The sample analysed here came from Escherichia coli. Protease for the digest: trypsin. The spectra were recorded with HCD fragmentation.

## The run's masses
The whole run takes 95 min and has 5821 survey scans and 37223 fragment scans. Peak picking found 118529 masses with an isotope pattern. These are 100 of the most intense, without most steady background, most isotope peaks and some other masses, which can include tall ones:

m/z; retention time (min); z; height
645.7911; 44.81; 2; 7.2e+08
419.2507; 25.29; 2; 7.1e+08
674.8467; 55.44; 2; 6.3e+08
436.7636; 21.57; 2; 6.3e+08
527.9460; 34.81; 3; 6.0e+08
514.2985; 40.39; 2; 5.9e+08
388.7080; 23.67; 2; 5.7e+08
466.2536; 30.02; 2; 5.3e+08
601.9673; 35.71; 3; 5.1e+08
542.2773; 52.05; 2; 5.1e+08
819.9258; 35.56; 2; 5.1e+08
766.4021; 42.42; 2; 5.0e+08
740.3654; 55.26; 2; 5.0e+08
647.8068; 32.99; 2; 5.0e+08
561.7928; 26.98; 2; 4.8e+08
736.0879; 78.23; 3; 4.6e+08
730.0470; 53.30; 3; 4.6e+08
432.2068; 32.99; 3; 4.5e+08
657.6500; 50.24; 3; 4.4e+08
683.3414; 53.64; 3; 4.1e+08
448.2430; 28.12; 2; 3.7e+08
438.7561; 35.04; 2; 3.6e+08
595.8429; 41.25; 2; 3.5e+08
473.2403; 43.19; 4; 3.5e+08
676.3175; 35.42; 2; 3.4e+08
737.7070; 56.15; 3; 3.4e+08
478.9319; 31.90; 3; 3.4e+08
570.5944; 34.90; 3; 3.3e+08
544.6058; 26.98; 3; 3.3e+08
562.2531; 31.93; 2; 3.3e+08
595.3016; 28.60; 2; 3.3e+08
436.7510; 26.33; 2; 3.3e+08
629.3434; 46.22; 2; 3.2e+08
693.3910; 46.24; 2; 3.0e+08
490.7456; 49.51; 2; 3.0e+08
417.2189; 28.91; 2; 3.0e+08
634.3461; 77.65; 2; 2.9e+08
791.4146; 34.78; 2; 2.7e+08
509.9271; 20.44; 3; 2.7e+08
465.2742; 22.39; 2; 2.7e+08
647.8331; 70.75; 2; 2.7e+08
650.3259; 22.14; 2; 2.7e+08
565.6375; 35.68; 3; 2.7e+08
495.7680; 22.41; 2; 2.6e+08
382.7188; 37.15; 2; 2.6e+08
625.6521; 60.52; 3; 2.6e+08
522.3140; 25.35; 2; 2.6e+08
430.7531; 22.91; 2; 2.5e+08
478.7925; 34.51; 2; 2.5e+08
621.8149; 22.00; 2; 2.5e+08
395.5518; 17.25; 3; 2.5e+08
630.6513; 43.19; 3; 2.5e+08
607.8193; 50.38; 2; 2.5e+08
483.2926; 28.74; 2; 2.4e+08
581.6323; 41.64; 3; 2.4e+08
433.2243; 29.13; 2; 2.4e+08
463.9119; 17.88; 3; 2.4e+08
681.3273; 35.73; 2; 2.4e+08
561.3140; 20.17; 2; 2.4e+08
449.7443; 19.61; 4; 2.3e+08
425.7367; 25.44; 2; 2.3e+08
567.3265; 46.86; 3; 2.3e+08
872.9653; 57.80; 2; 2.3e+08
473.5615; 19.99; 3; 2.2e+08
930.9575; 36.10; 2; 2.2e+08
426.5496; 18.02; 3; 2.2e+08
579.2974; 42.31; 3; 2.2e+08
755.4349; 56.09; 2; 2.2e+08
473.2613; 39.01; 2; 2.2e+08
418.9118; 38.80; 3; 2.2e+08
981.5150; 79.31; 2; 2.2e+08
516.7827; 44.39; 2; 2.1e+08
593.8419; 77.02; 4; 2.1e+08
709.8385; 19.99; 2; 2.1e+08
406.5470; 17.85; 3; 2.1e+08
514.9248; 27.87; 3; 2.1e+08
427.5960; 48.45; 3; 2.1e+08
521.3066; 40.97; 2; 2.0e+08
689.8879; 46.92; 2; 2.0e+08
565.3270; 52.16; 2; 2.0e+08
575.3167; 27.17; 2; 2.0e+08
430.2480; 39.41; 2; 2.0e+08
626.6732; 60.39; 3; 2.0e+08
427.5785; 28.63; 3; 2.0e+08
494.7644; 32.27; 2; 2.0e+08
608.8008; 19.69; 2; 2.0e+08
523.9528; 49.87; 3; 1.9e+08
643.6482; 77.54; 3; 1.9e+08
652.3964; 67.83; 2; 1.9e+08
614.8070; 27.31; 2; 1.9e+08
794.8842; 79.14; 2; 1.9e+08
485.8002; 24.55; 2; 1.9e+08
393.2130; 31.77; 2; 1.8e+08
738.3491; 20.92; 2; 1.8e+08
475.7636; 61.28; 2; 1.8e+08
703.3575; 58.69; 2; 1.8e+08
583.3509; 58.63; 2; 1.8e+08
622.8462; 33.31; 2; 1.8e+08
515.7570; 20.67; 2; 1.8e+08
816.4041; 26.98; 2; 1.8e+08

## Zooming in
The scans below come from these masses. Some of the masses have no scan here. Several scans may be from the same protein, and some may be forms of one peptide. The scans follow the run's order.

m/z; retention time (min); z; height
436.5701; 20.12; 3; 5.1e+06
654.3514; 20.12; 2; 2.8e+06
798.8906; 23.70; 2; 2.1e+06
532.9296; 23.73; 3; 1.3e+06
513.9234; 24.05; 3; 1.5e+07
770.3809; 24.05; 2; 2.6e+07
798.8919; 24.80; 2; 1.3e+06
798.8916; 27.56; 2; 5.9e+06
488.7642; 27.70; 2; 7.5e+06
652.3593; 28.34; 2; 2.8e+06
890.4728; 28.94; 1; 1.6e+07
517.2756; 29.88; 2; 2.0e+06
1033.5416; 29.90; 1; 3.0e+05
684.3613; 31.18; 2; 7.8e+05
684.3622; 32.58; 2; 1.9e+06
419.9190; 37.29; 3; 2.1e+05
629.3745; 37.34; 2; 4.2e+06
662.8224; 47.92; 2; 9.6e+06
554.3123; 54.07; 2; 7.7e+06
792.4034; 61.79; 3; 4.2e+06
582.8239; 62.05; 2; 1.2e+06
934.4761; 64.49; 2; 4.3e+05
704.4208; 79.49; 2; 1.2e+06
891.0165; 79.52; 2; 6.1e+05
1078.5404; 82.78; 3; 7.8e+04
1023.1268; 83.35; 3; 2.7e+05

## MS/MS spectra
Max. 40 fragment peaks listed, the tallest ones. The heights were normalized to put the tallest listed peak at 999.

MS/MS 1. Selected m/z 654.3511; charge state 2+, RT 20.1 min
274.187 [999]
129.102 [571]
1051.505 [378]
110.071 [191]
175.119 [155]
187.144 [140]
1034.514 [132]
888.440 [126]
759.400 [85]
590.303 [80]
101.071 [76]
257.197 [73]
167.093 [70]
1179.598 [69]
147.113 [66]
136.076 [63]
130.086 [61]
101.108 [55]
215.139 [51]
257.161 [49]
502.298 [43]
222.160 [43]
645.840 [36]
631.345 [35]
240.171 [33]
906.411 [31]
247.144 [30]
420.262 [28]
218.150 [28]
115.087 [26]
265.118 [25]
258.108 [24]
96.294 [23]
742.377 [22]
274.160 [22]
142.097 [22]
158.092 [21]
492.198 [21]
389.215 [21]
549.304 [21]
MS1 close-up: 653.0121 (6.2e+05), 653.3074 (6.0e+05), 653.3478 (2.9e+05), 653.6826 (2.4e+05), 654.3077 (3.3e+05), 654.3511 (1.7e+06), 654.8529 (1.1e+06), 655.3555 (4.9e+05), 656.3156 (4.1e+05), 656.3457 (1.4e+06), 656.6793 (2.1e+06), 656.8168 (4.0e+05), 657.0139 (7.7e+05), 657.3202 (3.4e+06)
Match: KKYEQEIDVR (99%)
What each peak is: 274.187 y2, 1051.505 y8, 175.119 y1, 1034.514 b8, 888.440 y7, 759.400 y6, 590.303 y9(2+), 101.071 Imm-Q, 257.197 b2, 1179.598 y9, 136.076 Imm-Y, 101.108 a1, 257.161 y2-17, 502.298 y4, 645.840 parent-17(2+), 631.345 y5, 240.171 b2-17, 420.262 b3, 258.108 EQ internal, 742.377 y6-17, 158.092 y1-17, 389.215 y3, 549.304 b4

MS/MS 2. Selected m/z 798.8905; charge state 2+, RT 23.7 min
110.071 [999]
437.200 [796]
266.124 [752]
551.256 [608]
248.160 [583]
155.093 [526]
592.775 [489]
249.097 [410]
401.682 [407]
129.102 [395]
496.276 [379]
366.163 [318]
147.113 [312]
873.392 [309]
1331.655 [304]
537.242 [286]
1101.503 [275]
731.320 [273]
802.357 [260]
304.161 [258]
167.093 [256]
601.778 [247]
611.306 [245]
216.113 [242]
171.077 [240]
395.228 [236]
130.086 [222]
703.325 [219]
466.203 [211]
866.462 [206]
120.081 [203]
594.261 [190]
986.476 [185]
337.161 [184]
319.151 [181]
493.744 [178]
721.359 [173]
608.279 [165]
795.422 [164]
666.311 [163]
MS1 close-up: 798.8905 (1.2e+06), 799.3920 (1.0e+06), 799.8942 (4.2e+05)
Match: HQAEAH(cam)AAIDTFTK (70%); or something else (30%)
What each peak is: 110.071 Imm-H, 437.200 b8(2+), 266.124 b2, 551.256 b10(2+), 248.160 y2, 592.775 b11-18(2+), 249.097 b2-17, 401.682 b7(2+), 129.102 y1-18, 496.276 y4, 147.113 y1, 873.392 b8, 1331.655 y12, 537.242 b5, 1101.503 b10, 731.320 b6, 802.357 b7, 601.778 b11(2+), 611.306 y5, 395.228 y3, 130.086 y1-17, 703.325 a6, 466.203 b4, 866.462 y8, 120.081 Imm-F, 986.476 b9, 337.161 b3, 319.151 b3-18, 493.744 b9(2+), 721.359 y13-18(2+), 795.422 y7, 666.311 b12-18(2+)

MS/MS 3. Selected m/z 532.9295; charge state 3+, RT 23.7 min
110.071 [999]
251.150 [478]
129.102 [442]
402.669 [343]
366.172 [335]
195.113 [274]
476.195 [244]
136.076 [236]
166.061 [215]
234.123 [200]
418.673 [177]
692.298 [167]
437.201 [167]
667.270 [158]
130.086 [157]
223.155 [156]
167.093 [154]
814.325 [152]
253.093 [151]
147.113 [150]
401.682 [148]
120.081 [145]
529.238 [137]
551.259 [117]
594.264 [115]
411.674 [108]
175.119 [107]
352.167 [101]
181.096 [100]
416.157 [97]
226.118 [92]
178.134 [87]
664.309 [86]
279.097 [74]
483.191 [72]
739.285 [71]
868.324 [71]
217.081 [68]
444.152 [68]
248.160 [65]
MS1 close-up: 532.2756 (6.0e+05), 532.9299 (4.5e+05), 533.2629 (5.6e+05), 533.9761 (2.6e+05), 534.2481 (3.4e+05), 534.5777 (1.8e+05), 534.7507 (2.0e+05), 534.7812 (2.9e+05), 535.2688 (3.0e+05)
Match: (cam)-HQAEAHAAIDTFTK (60%); or H(cam)QAEAHAAIDTFTK (10%); or something else (30%)
Positional isomers that this scan does not fully resolve.
What each peak is (best match): 110.071 Imm-H, 129.102 y1-18, 437.201 b8(2+), 130.086 y1-17, 167.093 a1, 147.113 y1, 401.682 b7(2+), 120.081 Imm-F, 551.259 b10(2+), 594.264 b5, 248.160 y2

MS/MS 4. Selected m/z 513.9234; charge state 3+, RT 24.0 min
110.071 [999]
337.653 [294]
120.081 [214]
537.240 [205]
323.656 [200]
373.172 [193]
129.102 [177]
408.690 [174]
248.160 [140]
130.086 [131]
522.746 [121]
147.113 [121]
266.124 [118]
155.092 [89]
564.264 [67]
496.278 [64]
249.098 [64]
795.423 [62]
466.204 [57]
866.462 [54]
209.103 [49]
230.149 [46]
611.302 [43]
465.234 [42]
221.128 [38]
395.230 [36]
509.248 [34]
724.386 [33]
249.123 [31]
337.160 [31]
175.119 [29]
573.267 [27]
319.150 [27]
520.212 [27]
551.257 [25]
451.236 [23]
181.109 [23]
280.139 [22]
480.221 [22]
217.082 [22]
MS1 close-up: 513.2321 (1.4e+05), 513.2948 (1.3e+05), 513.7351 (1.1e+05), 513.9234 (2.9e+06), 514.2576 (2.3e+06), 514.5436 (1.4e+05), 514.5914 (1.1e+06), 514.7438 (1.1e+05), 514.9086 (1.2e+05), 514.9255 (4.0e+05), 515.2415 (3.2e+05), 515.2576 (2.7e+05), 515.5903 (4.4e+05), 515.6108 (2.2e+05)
Match: HQAEAHAAIDTFTK (99%)
What each peak is: 110.071 Imm-H, 337.653 b6(2+), 120.081 Imm-F, 537.240 b5, 373.172 b7(2+), 129.102 y1-18, 408.690 b8(2+), 248.160 y2, 130.086 y1-17, 522.746 b10(2+), 147.113 y1, 266.124 b2, 564.264 b11-18(2+), 496.278 y4, 249.098 b2-17, 795.423 y7, 466.204 b4, 866.462 y8, 209.103 AH internal, 230.149 y2-18, 611.302 y5, 465.234 b9(2+), 221.128 TF-28 internal, 395.230 y3, 509.248 a5, 724.386 y6, 249.123 TF internal, 337.160 b3, 573.267 b11(2+), 319.150 b3-18, 520.212 b5-17, 181.109 AH-28 internal, 280.139 AHA internal, 217.082 DT internal

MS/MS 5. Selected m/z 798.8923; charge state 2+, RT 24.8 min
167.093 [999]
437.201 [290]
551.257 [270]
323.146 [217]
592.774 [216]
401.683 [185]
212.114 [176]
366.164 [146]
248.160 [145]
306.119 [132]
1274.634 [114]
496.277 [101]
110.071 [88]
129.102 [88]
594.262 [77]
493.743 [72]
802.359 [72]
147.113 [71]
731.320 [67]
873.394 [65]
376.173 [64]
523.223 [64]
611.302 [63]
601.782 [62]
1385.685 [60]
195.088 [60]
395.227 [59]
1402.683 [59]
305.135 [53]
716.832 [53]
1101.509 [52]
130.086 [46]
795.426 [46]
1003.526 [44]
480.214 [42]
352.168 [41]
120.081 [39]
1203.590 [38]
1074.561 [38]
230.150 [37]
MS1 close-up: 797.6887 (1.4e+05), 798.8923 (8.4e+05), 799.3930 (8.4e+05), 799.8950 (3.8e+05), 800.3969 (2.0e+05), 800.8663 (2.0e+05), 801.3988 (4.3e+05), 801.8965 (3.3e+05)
Relative to scan 4, this peptide measures about 57.02 Da heavier. The peaks in common include scan 4's y1, y2, y3, y4, y5 and y7. Moved by the same mass, divided by the ion's charge: scan 4's b2 to 323.146, b4 to 523.223, b5 to 594.262, b7(2+) to 401.683, b8(2+) to 437.201.
Match: H(cam)QAEAHAAIDTFTK (80%); or (cam)-HQAEAHAAIDTFTK (10%)
Positional isomers that this scan does not fully resolve.
What each peak is (best match): 167.093 a1, 437.201 b8(2+), 551.257 b10(2+), 323.146 b2, 592.774 b11-18(2+), 401.683 b7(2+), 248.160 y2, 306.119 b2-17, 1274.634 y12, 496.277 y4, 110.071 Imm-H, 129.102 y1-18, 594.262 b5, 493.743 b9(2+), 802.359 b7, 147.113 y1, 731.320 b6, 873.394 b8, 376.173 b3-18, 523.223 b4, 611.302 y5, 601.782 b11(2+), 395.227 y3, 1402.683 y13, 305.135 b2-18, 716.832 b13-18(2+), 1101.509 b10, 130.086 y1-17, 795.426 y7, 1003.526 y9, 120.081 Imm-F, 1203.590 y11, 1074.561 y10, 230.150 y2-18

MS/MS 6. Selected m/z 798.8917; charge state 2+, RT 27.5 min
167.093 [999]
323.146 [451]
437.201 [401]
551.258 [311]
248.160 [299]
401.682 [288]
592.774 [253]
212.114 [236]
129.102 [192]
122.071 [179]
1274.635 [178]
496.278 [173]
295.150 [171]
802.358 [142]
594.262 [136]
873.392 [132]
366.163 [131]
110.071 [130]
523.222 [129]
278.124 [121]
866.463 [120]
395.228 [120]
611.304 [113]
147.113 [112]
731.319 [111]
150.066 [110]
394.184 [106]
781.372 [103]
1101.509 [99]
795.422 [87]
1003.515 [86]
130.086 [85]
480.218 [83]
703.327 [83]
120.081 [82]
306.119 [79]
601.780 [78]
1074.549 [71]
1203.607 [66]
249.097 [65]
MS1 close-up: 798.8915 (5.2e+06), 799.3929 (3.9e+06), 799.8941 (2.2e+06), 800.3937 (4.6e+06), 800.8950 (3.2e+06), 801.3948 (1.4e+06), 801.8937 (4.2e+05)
Match: H(cam)QAEAHAAIDTFTK (45%); or (cam)-HQAEAHAAIDTFTK (25%); or something else (30%)
Positional isomers that this scan does not fully resolve.
What each peak is (best match): 167.093 a1, 323.146 b2, 437.201 b8(2+), 551.258 b10(2+), 248.160 y2, 401.682 b7(2+), 592.774 b11-18(2+), 129.102 y1-18, 1274.635 y12, 496.278 y4, 295.150 a2, 802.358 b7, 594.262 b5, 873.392 b8, 110.071 Imm-H, 523.222 b4, 866.463 y8, 395.228 y3, 611.304 y5, 147.113 y1, 731.319 b6, 394.184 b3, 1101.509 b10, 795.422 y7, 1003.515 y9, 130.086 y1-17, 703.327 a6, 120.081 Imm-F, 306.119 b2-17, 601.780 b11(2+), 1074.549 y10, 1203.607 y11

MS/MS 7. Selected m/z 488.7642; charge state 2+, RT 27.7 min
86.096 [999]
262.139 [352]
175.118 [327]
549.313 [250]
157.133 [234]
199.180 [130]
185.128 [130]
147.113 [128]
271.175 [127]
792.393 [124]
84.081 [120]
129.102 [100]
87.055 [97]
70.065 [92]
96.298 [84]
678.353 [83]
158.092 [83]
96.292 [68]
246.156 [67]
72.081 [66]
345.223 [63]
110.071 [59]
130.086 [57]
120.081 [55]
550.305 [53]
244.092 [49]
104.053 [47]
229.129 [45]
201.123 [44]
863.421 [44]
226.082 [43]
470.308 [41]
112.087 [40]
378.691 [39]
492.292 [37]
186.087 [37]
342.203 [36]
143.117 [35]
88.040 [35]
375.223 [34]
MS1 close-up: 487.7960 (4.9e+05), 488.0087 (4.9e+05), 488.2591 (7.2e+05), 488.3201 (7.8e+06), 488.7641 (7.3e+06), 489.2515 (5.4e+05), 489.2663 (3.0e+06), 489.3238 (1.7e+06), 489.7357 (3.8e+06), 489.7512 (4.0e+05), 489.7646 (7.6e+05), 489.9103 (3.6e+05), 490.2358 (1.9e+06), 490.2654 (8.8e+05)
Match: LANEGFVAR (99%)
What each peak is: 86.096 Imm-L/I, 175.118 y1, 549.313 y5, 157.133 a2, 185.128 b2, 271.175 a3, 792.393 y7, 87.055 Imm-N, 678.353 y6, 158.092 y1-17, 246.156 y2, 72.081 Imm-V, 345.223 y3, 120.081 Imm-F, 244.092 NE internal, 229.129 y2-17, 226.082 NE-18 internal, 112.087 Imm-R-17, 492.292 y4, 186.087 AN internal

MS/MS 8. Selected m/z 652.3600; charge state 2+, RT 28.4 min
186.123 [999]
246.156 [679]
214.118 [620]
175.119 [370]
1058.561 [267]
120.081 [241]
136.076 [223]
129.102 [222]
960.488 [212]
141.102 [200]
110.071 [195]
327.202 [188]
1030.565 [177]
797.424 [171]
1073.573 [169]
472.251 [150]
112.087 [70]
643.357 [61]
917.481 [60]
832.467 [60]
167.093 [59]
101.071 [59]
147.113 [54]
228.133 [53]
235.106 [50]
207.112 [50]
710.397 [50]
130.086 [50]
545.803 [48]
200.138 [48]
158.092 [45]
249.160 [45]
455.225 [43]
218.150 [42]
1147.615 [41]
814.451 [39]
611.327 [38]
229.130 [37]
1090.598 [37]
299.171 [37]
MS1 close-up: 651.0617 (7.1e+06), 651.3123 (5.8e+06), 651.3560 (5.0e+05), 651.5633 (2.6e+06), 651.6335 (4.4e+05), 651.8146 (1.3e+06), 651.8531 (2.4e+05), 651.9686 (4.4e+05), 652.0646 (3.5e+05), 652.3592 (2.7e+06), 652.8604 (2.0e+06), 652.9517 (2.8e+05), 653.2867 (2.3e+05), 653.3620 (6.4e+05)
Match: (cam)-GVLYSVRPEAR (75%); or something else (25%)
What each peak is: 186.123 a2, 246.156 y2, 214.118 b2, 175.119 y1, 1058.561 b9, 136.076 Imm-Y, 960.488 y8-17, 327.202 b3, 1030.565 a9, 797.424 y7-17, 1073.573 y9-17, 472.251 y4, 112.087 Imm-R-17, 643.357 parent-18(2+), 832.467 b7, 710.397 y6-17, 545.803 y9(2+), 158.092 y1-17, 455.225 y4-17, 814.451 y7, 611.327 y5-17, 229.130 y2-17, 1090.598 y9

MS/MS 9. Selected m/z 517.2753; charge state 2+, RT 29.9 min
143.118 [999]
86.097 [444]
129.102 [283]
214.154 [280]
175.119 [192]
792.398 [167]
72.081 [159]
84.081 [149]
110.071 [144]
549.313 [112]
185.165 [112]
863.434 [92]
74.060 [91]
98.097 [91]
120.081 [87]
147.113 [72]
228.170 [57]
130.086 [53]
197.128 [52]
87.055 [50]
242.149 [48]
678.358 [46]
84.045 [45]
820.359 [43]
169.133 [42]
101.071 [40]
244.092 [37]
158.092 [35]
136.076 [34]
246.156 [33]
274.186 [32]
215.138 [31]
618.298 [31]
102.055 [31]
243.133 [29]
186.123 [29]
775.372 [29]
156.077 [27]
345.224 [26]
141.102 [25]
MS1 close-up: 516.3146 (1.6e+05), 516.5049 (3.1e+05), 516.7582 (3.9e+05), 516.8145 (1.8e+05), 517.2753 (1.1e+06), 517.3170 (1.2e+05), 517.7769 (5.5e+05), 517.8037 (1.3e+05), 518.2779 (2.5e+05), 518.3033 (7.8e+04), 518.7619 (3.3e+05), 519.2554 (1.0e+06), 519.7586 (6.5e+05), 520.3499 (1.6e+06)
Against scan 7, this peptide measures about 57.02 Da heavier. The peaks in common include scan 7's y1, y2, y3, y5, y6 and y7. Moved by the same mass: scan 7's b2 to 242.149.
Match: (cam)-LANEGFVAR (85%); or something else (15%)
What each peak is: 143.118 a1, 86.097 Imm-L/I, 214.154 a2, 175.119 y1, 792.398 y7, 72.081 Imm-V, 549.313 y5, 863.434 y8, 120.081 Imm-F, 87.055 Imm-N, 242.149 b2, 678.358 y6, 84.045 Imm-E-18, 244.092 NE internal, 158.092 y1-17, 246.156 y2, 102.055 Imm-E, 775.372 y7-17, 345.224 y3

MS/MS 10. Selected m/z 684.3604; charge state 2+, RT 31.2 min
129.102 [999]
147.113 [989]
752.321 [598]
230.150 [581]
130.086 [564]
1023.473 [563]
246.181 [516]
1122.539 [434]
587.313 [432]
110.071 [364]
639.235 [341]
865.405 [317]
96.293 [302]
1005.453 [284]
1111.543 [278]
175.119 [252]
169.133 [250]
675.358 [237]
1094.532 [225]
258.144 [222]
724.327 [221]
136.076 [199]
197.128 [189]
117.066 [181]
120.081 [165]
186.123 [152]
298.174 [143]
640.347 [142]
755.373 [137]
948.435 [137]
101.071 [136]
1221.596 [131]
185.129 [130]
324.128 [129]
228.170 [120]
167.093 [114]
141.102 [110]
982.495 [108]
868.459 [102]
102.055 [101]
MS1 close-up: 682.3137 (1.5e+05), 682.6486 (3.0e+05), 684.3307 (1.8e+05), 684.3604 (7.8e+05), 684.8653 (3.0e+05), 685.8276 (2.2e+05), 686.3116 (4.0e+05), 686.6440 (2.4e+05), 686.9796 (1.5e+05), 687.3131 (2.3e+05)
Match: EH(cam)EGEIITGVVK (55%); or (cam)-EHEGEIITGVVK (15%); or E(cam)HEGEIITGVVK (5%); or something else (25%)
Positional isomers that this scan does not fully resolve.
What each peak is (best match): 129.102 y1-18, 147.113 y1, 752.321 b6, 130.086 y1-17, 1023.473 b9, 246.181 y2, 1122.539 b10, 110.071 Imm-H, 639.235 b5, 865.405 b7, 1005.453 b9-18, 675.358 parent-18(2+), 258.144 TGV internal, 724.327 a6, 948.435 b8-18, 324.128 b2, 228.170 y2-18, 102.055 a1

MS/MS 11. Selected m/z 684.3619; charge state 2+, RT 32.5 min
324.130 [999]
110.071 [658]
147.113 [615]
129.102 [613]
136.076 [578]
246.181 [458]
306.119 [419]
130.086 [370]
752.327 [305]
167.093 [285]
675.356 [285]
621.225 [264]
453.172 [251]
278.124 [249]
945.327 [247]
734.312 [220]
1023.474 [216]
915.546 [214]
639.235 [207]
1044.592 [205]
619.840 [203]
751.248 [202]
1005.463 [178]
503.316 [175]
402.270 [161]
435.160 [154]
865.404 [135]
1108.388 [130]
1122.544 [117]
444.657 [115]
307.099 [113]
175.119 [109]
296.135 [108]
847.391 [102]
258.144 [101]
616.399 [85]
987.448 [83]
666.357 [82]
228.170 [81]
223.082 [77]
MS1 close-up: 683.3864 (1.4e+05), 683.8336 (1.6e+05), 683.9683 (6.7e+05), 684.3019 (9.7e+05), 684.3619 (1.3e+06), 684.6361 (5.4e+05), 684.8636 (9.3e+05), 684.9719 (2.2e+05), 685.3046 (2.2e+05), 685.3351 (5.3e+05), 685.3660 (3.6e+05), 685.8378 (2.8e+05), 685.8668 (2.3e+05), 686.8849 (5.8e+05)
Match: EH(cam)EGEIITGVVK (65%); or (cam)-EHEGEIITGVVK (10%); or something else (25%)
Positional isomers that this scan does not fully resolve.
What each peak is (best match): 324.130 b2, 110.071 Imm-H, 147.113 y1, 129.102 y1-18, 246.181 y2, 306.119 b2-18, 130.086 y1-17, 675.356 parent-18(2+), 621.225 b5-18, 453.172 b3, 734.312 b6-18, 1023.474 b9, 915.546 y9, 639.235 b5, 1044.592 y10, 619.840 y11(2+), 1005.463 b9-18, 503.316 y5, 402.270 y4, 435.160 b3-18, 865.404 b7, 1122.544 b10, 296.135 a2, 847.391 b7-18, 258.144 TGV internal, 616.399 y6, 228.170 y2-18

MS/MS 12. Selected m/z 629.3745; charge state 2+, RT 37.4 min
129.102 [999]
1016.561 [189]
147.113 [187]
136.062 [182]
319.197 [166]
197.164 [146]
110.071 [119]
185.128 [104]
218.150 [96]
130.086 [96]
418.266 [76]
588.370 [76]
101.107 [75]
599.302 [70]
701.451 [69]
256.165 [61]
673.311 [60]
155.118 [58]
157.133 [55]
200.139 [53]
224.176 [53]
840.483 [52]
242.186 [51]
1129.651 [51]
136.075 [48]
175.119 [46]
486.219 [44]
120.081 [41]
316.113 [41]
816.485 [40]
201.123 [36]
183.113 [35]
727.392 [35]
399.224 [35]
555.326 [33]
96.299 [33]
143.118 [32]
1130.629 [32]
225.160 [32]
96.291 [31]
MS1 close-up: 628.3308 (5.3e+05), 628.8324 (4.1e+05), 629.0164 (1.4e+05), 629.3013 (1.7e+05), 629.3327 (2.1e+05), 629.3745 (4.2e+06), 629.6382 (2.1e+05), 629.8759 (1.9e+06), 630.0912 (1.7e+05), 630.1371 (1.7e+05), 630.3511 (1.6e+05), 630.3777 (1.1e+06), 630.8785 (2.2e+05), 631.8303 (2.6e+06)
Match: KIAEDLGLVTAK (99%)
What each peak is: 129.102 y1-18, 1016.561 y10, 147.113 y1, 319.197 y3, 218.150 y2, 130.086 y1-17, 418.266 y4, 588.370 y6, 101.107 a1, 701.451 y7, 200.139 y2-18, 224.176 b2-18, 840.483 b8, 242.186 b2, 1129.651 y11, 316.113 AED internal, 816.485 y8, 201.123 y2-17, 727.392 b7, 399.224 DLGL internal, 225.160 b2-17

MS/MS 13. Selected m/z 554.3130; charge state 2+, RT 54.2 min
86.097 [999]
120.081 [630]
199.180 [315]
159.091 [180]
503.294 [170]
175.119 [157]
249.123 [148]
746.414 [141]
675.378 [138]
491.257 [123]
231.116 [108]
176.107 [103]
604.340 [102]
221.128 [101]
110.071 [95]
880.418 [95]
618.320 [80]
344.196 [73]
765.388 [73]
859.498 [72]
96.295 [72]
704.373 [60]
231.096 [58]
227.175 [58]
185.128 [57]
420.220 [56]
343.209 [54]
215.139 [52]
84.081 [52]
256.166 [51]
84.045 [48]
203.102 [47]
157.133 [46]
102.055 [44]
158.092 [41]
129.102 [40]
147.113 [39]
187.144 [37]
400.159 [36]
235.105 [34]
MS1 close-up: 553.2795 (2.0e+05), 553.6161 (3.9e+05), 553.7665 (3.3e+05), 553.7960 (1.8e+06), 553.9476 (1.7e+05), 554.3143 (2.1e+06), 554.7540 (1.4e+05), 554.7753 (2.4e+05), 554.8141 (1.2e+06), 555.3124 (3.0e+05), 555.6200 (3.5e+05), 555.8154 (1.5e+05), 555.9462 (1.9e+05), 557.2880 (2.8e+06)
Match: FTLAALASTGR (99%)
What each peak is: 86.097 Imm-L/I, 120.081 Imm-F, 175.119 y1, 249.123 b2, 746.414 y8, 675.378 y7, 491.257 y5, 604.340 y6, 221.128 a2, 344.196 b3-18, 859.498 y9, 185.128 LA internal, 420.220 y4, 215.139 TL internal, 256.166 LAA internal, 157.133 LA-28 internal, 158.092 y1-17, 187.144 TL-28 internal

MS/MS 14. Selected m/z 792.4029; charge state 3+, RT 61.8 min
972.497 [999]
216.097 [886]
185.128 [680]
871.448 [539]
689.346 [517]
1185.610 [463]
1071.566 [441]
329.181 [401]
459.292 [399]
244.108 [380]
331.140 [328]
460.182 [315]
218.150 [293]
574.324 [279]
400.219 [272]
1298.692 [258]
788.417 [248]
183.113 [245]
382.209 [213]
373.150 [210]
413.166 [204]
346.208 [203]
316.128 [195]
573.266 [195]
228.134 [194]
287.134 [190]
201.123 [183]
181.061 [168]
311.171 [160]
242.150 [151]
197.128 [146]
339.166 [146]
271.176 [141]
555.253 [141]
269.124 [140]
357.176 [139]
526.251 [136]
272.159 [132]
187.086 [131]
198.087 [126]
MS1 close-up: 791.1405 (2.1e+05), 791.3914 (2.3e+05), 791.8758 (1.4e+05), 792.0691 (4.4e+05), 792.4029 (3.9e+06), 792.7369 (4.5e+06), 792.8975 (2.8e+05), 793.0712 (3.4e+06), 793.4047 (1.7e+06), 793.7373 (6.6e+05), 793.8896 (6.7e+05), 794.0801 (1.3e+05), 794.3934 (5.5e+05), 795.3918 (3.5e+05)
Match: unknown

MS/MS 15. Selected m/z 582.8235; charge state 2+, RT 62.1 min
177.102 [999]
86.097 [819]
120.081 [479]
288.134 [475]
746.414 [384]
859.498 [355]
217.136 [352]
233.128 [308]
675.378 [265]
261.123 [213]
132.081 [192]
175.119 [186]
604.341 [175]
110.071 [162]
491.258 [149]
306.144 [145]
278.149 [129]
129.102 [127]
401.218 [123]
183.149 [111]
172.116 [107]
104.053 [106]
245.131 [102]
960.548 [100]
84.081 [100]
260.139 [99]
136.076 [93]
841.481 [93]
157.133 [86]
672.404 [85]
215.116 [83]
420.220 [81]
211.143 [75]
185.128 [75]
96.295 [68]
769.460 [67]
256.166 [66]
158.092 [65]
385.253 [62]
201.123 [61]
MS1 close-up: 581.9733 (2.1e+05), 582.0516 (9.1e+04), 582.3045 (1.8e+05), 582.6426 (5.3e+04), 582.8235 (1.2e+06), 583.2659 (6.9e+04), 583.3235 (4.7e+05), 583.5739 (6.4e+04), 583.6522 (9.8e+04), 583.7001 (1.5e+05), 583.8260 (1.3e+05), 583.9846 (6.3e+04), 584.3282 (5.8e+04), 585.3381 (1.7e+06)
Against scan 13, the neutral mass is about 57.02 Da heavier. Shared peaks include that scan's y1, y4, y5, y6, y7, y8 and y9. Moved by the same mass: that scan's b2 to 306.144.
Match: (cam)-FTLAALASTGR (85%); or something else (15%)
What each peak is: 177.102 a1, 86.097 Imm-L/I, 120.081 Imm-F, 288.134 b2-18, 746.414 y8, 859.498 y9, 675.378 y7, 175.119 y1, 604.341 y6, 491.258 y5, 306.144 b2, 278.149 a2, 401.218 b3-18, 960.548 y10, 841.481 y9-18, 157.133 LA-28 internal, 215.116 y2-17, 420.220 y4, 185.128 LA internal, 256.166 LAA internal, 158.092 y1-17

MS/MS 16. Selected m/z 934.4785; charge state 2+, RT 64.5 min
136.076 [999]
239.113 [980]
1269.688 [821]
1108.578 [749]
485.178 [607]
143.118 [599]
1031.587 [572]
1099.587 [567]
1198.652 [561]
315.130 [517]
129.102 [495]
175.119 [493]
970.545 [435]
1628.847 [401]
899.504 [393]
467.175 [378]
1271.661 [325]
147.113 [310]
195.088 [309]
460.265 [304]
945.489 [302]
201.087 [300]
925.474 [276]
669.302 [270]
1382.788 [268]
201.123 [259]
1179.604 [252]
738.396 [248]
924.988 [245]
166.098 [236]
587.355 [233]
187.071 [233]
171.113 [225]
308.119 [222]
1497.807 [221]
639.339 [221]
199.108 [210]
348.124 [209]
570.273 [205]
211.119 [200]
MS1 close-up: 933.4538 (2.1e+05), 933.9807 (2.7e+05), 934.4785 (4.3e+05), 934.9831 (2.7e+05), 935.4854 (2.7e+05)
Match: HTMDIAVEAGNLAQAIGR isolated at M+1 (99%)
What each peak is: 239.113 b2, 1269.688 y13, 485.178 b4, 143.118 AV-28 internal, 1099.587 y11, 1198.652 y12, 175.119 y1, 970.545 y10, 1628.847 y16, 899.504 y9, 467.175 b4-18, 201.087 EA internal, 925.474 parent-17(2+), 669.302 b6, 1382.788 y14, 171.113 AV internal, 1497.807 y15, 348.124 TMD internal, 211.119 a2

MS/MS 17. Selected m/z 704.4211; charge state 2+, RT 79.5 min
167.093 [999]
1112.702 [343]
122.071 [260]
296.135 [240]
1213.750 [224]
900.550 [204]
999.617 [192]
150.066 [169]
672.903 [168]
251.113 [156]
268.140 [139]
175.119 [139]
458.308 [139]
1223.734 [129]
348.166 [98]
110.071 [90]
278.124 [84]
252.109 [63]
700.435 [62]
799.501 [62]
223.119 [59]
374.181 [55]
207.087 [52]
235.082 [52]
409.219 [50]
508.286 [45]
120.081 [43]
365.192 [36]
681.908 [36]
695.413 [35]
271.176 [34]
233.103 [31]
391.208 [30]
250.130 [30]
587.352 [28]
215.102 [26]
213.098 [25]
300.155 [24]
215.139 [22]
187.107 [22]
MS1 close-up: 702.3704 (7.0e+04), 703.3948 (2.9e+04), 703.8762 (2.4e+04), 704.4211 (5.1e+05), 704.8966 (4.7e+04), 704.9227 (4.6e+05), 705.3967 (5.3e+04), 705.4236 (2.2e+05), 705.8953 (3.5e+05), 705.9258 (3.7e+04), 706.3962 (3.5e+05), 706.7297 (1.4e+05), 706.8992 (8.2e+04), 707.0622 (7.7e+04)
Match: (cam)-HTLVTVLEGLLR (70%); or H(cam)TLVTVLEGLLR (20%)
Positional isomers that this scan does not fully resolve.
What each peak is (best match): 167.093 a1, 1112.702 y10, 296.135 b2, 1213.750 y11, 900.550 y8, 999.617 y9, 268.140 a2, 175.119 y1, 458.308 y4, 110.071 Imm-H, 278.124 b2-18, 700.435 y6, 799.501 y7, 409.219 b3, 508.286 b4, 695.413 parent-18(2+), 271.176 y2-17, 391.208 b3-18, 587.352 y5, 300.155 LEG internal, 215.139 TL internal

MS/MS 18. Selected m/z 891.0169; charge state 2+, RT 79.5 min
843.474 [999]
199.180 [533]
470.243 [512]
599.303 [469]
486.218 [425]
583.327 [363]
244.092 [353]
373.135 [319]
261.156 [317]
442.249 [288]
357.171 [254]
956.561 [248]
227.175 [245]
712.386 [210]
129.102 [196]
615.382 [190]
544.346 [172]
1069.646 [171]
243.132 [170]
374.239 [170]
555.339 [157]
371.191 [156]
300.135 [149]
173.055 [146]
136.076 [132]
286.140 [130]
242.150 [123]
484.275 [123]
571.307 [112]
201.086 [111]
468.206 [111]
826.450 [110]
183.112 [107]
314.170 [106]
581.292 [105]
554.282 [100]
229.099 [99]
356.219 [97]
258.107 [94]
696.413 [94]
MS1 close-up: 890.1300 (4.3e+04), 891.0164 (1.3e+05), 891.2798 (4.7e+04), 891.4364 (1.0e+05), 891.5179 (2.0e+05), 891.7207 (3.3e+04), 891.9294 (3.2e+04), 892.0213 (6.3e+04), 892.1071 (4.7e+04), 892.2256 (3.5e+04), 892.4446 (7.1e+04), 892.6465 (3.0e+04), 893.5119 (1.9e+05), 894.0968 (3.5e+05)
Match: IIDGAELLIPMAGLINK (99%)
What each peak is: 843.474 y8, 199.180 a2, 470.243 PMAGL internal, 599.303 b6, 583.327 PMAGLI internal, 244.092 DGA internal, 373.135 DGAE internal, 261.156 y2, 956.561 y9, 227.175 b2, 712.386 b7, 129.102 y1-18, 615.382 y6, 544.346 y5, 1069.646 y10, 243.132 EL internal, 374.239 y3, 371.191 GAEL internal, 300.135 PMA internal, 173.055 DG internal, 286.140 IDG internal, 242.150 AGL internal, 571.307 a6, 201.086 AE internal, 826.450 y8-17, 314.170 AEL internal, 581.292 b6-18, 229.099 PM internal, 356.219 ELL internal, 258.107 GAE internal

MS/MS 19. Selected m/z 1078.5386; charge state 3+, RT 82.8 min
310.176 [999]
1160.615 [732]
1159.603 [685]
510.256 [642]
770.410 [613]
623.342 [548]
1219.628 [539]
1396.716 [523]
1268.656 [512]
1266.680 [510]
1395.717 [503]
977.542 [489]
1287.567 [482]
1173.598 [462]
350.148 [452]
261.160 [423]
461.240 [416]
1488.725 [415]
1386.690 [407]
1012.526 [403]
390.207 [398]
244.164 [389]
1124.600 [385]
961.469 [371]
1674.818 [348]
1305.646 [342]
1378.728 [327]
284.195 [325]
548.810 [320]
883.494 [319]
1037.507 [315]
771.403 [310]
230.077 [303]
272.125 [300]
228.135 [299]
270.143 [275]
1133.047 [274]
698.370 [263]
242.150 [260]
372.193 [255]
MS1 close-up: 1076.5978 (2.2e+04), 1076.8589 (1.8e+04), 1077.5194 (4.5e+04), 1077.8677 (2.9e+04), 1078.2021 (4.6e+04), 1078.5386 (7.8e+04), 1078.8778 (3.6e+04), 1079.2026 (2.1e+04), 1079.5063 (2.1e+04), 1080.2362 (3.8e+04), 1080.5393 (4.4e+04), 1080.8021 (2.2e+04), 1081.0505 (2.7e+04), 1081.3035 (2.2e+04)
Match: LGIELHTVNFAAEYWDN(deam)VFELFLAEYK isolated at M+1 (90%)
What each peak is: 310.176 y2, 1160.615 y9 iso1, 1159.603 y9, 510.256 y4, 770.410 y6, 623.342 y5, 1396.716 b13 iso1, 1266.680 b12, 1395.717 b13, 977.542 b9, 350.148 YW internal, 261.160 LF internal, 461.240 FLAE internal, 1488.725 y12, 1012.526 y8, 1124.600 b10, 1674.818 y13, 1305.646 b22(2+), 284.195 b3, 883.494 y7, 1037.507 b18(2+), 272.125 AAE internal, 698.370 b13(2+)

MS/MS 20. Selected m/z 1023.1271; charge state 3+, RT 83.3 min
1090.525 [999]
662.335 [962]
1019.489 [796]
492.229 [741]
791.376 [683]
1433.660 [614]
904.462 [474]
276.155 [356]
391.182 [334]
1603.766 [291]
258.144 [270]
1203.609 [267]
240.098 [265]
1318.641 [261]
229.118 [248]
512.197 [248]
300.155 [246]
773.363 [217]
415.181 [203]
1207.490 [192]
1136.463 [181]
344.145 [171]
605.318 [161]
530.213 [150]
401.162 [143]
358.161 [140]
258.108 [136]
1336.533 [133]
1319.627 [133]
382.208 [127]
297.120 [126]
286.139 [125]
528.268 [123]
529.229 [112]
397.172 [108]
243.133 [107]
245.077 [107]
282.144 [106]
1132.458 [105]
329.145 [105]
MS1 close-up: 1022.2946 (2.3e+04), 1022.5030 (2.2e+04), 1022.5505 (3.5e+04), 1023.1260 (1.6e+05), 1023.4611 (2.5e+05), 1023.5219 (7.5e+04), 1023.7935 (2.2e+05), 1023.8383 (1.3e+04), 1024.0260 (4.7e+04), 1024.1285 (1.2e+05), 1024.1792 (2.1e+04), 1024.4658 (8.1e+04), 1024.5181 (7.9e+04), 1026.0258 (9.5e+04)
Match: GVC(gsh)TLEDLAEQGIDDLADIEGLTDEK (80%); or something else (20%)
What each peak is: 1090.525 y10, 662.335 y6, 1019.489 y9, 492.229 y4, 791.376 y7, 1433.660 y13, 904.462 y8, 276.155 y2, 391.182 y3, 1603.766 y15, 258.144 y2-18, 1203.609 y11, 240.098 EQ-18 internal, 1318.641 y12, 229.118 DL internal, 300.155 DLA internal, 773.363 y7-18, 415.181 DDLA internal, 1207.490 b9, 1136.463 b8, 344.145 IDD internal, 605.318 y5, 358.161 LED internal, 258.108 EQ internal, 1336.533 b10, 286.139 GID internal, 243.133 LE internal, 245.077 ED internal, 329.145 AEQ internal

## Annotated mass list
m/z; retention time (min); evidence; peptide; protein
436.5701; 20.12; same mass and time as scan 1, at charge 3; KKYEQEIDVR; nusA
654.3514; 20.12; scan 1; KKYEQEIDVR; nusA
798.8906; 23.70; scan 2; HQAEAH(cam)AAIDTFTK (uncertain); nusA, if the peptide is right
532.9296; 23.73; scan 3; (cam)-HQAEAHAAIDTFTK (uncertain); nusA, if the peptide is right
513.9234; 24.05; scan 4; HQAEAHAAIDTFTK; nusA
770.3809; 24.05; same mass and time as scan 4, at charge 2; HQAEAHAAIDTFTK; nusA
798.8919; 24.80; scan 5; H(cam)QAEAHAAIDTFTK (site uncertain); nusA
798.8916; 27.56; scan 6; H(cam)QAEAHAAIDTFTK (only a guess); nusA, if the peptide is right
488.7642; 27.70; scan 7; LANEGFVAR; valS
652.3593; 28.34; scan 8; (cam)-GVLYSVRPEAR (uncertain); nusA, if the peptide is right
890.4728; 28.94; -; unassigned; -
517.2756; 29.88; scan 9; (cam)-LANEGFVAR; valS
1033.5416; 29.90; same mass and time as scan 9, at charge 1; (cam)-LANEGFVAR; valS
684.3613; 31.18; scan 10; EH(cam)EGEIITGVVK (uncertain); nusA, if the peptide is right
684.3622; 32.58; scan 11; EH(cam)EGEIITGVVK (uncertain); nusA, if the peptide is right
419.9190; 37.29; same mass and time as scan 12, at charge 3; KIAEDLGLVTAK; mnmA
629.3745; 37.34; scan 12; KIAEDLGLVTAK; mnmA
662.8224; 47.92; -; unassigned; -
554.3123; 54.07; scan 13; FTLAALASTGR; valS
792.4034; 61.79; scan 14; unassigned; -
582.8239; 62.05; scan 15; (cam)-FTLAALASTGR; valS
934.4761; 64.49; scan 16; HTMDIAVEAGNLAQAIGR isolated at M+1; nusA
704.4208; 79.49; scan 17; (cam)-HTLVTVLEGLLR (site uncertain); valS
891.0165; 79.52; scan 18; IIDGAELLIPMAGLINK; valS
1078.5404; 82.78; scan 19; LGIELHTVNFAAEYWDN(deam)VFELFLAEYK isolated at M+1; mnmA
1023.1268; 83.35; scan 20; GVC(gsh)TLEDLAEQGIDDLADIEGLTDEK (uncertain); nusA, if the peptide is right

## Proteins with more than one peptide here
- Scans 1, 4, 5 and 16: 3 peptides of Transcription termination/antitermination protein NusA (nusA, P0AFF8). These scans cover residues 37-46, 303-320 and 348-361 of its 495 residues. Scans 2, 3, 6, 8, 10, 11 and 20 may belong here too.
- Scans 7, 9, 13, 15, 17 and 18: 4 peptides of Valine--tRNA ligase (valS, P07118). These scans cover residues 616-626, 737-748, 869-885 and 910-918 of its 951 residues.
- Scans 12 and 19: 2 peptides of tRNA-specific 2-thiouridylase MnmA (mnmA, Q8X735). These scans cover residues 65-91 and 180-191 of its 368 residues.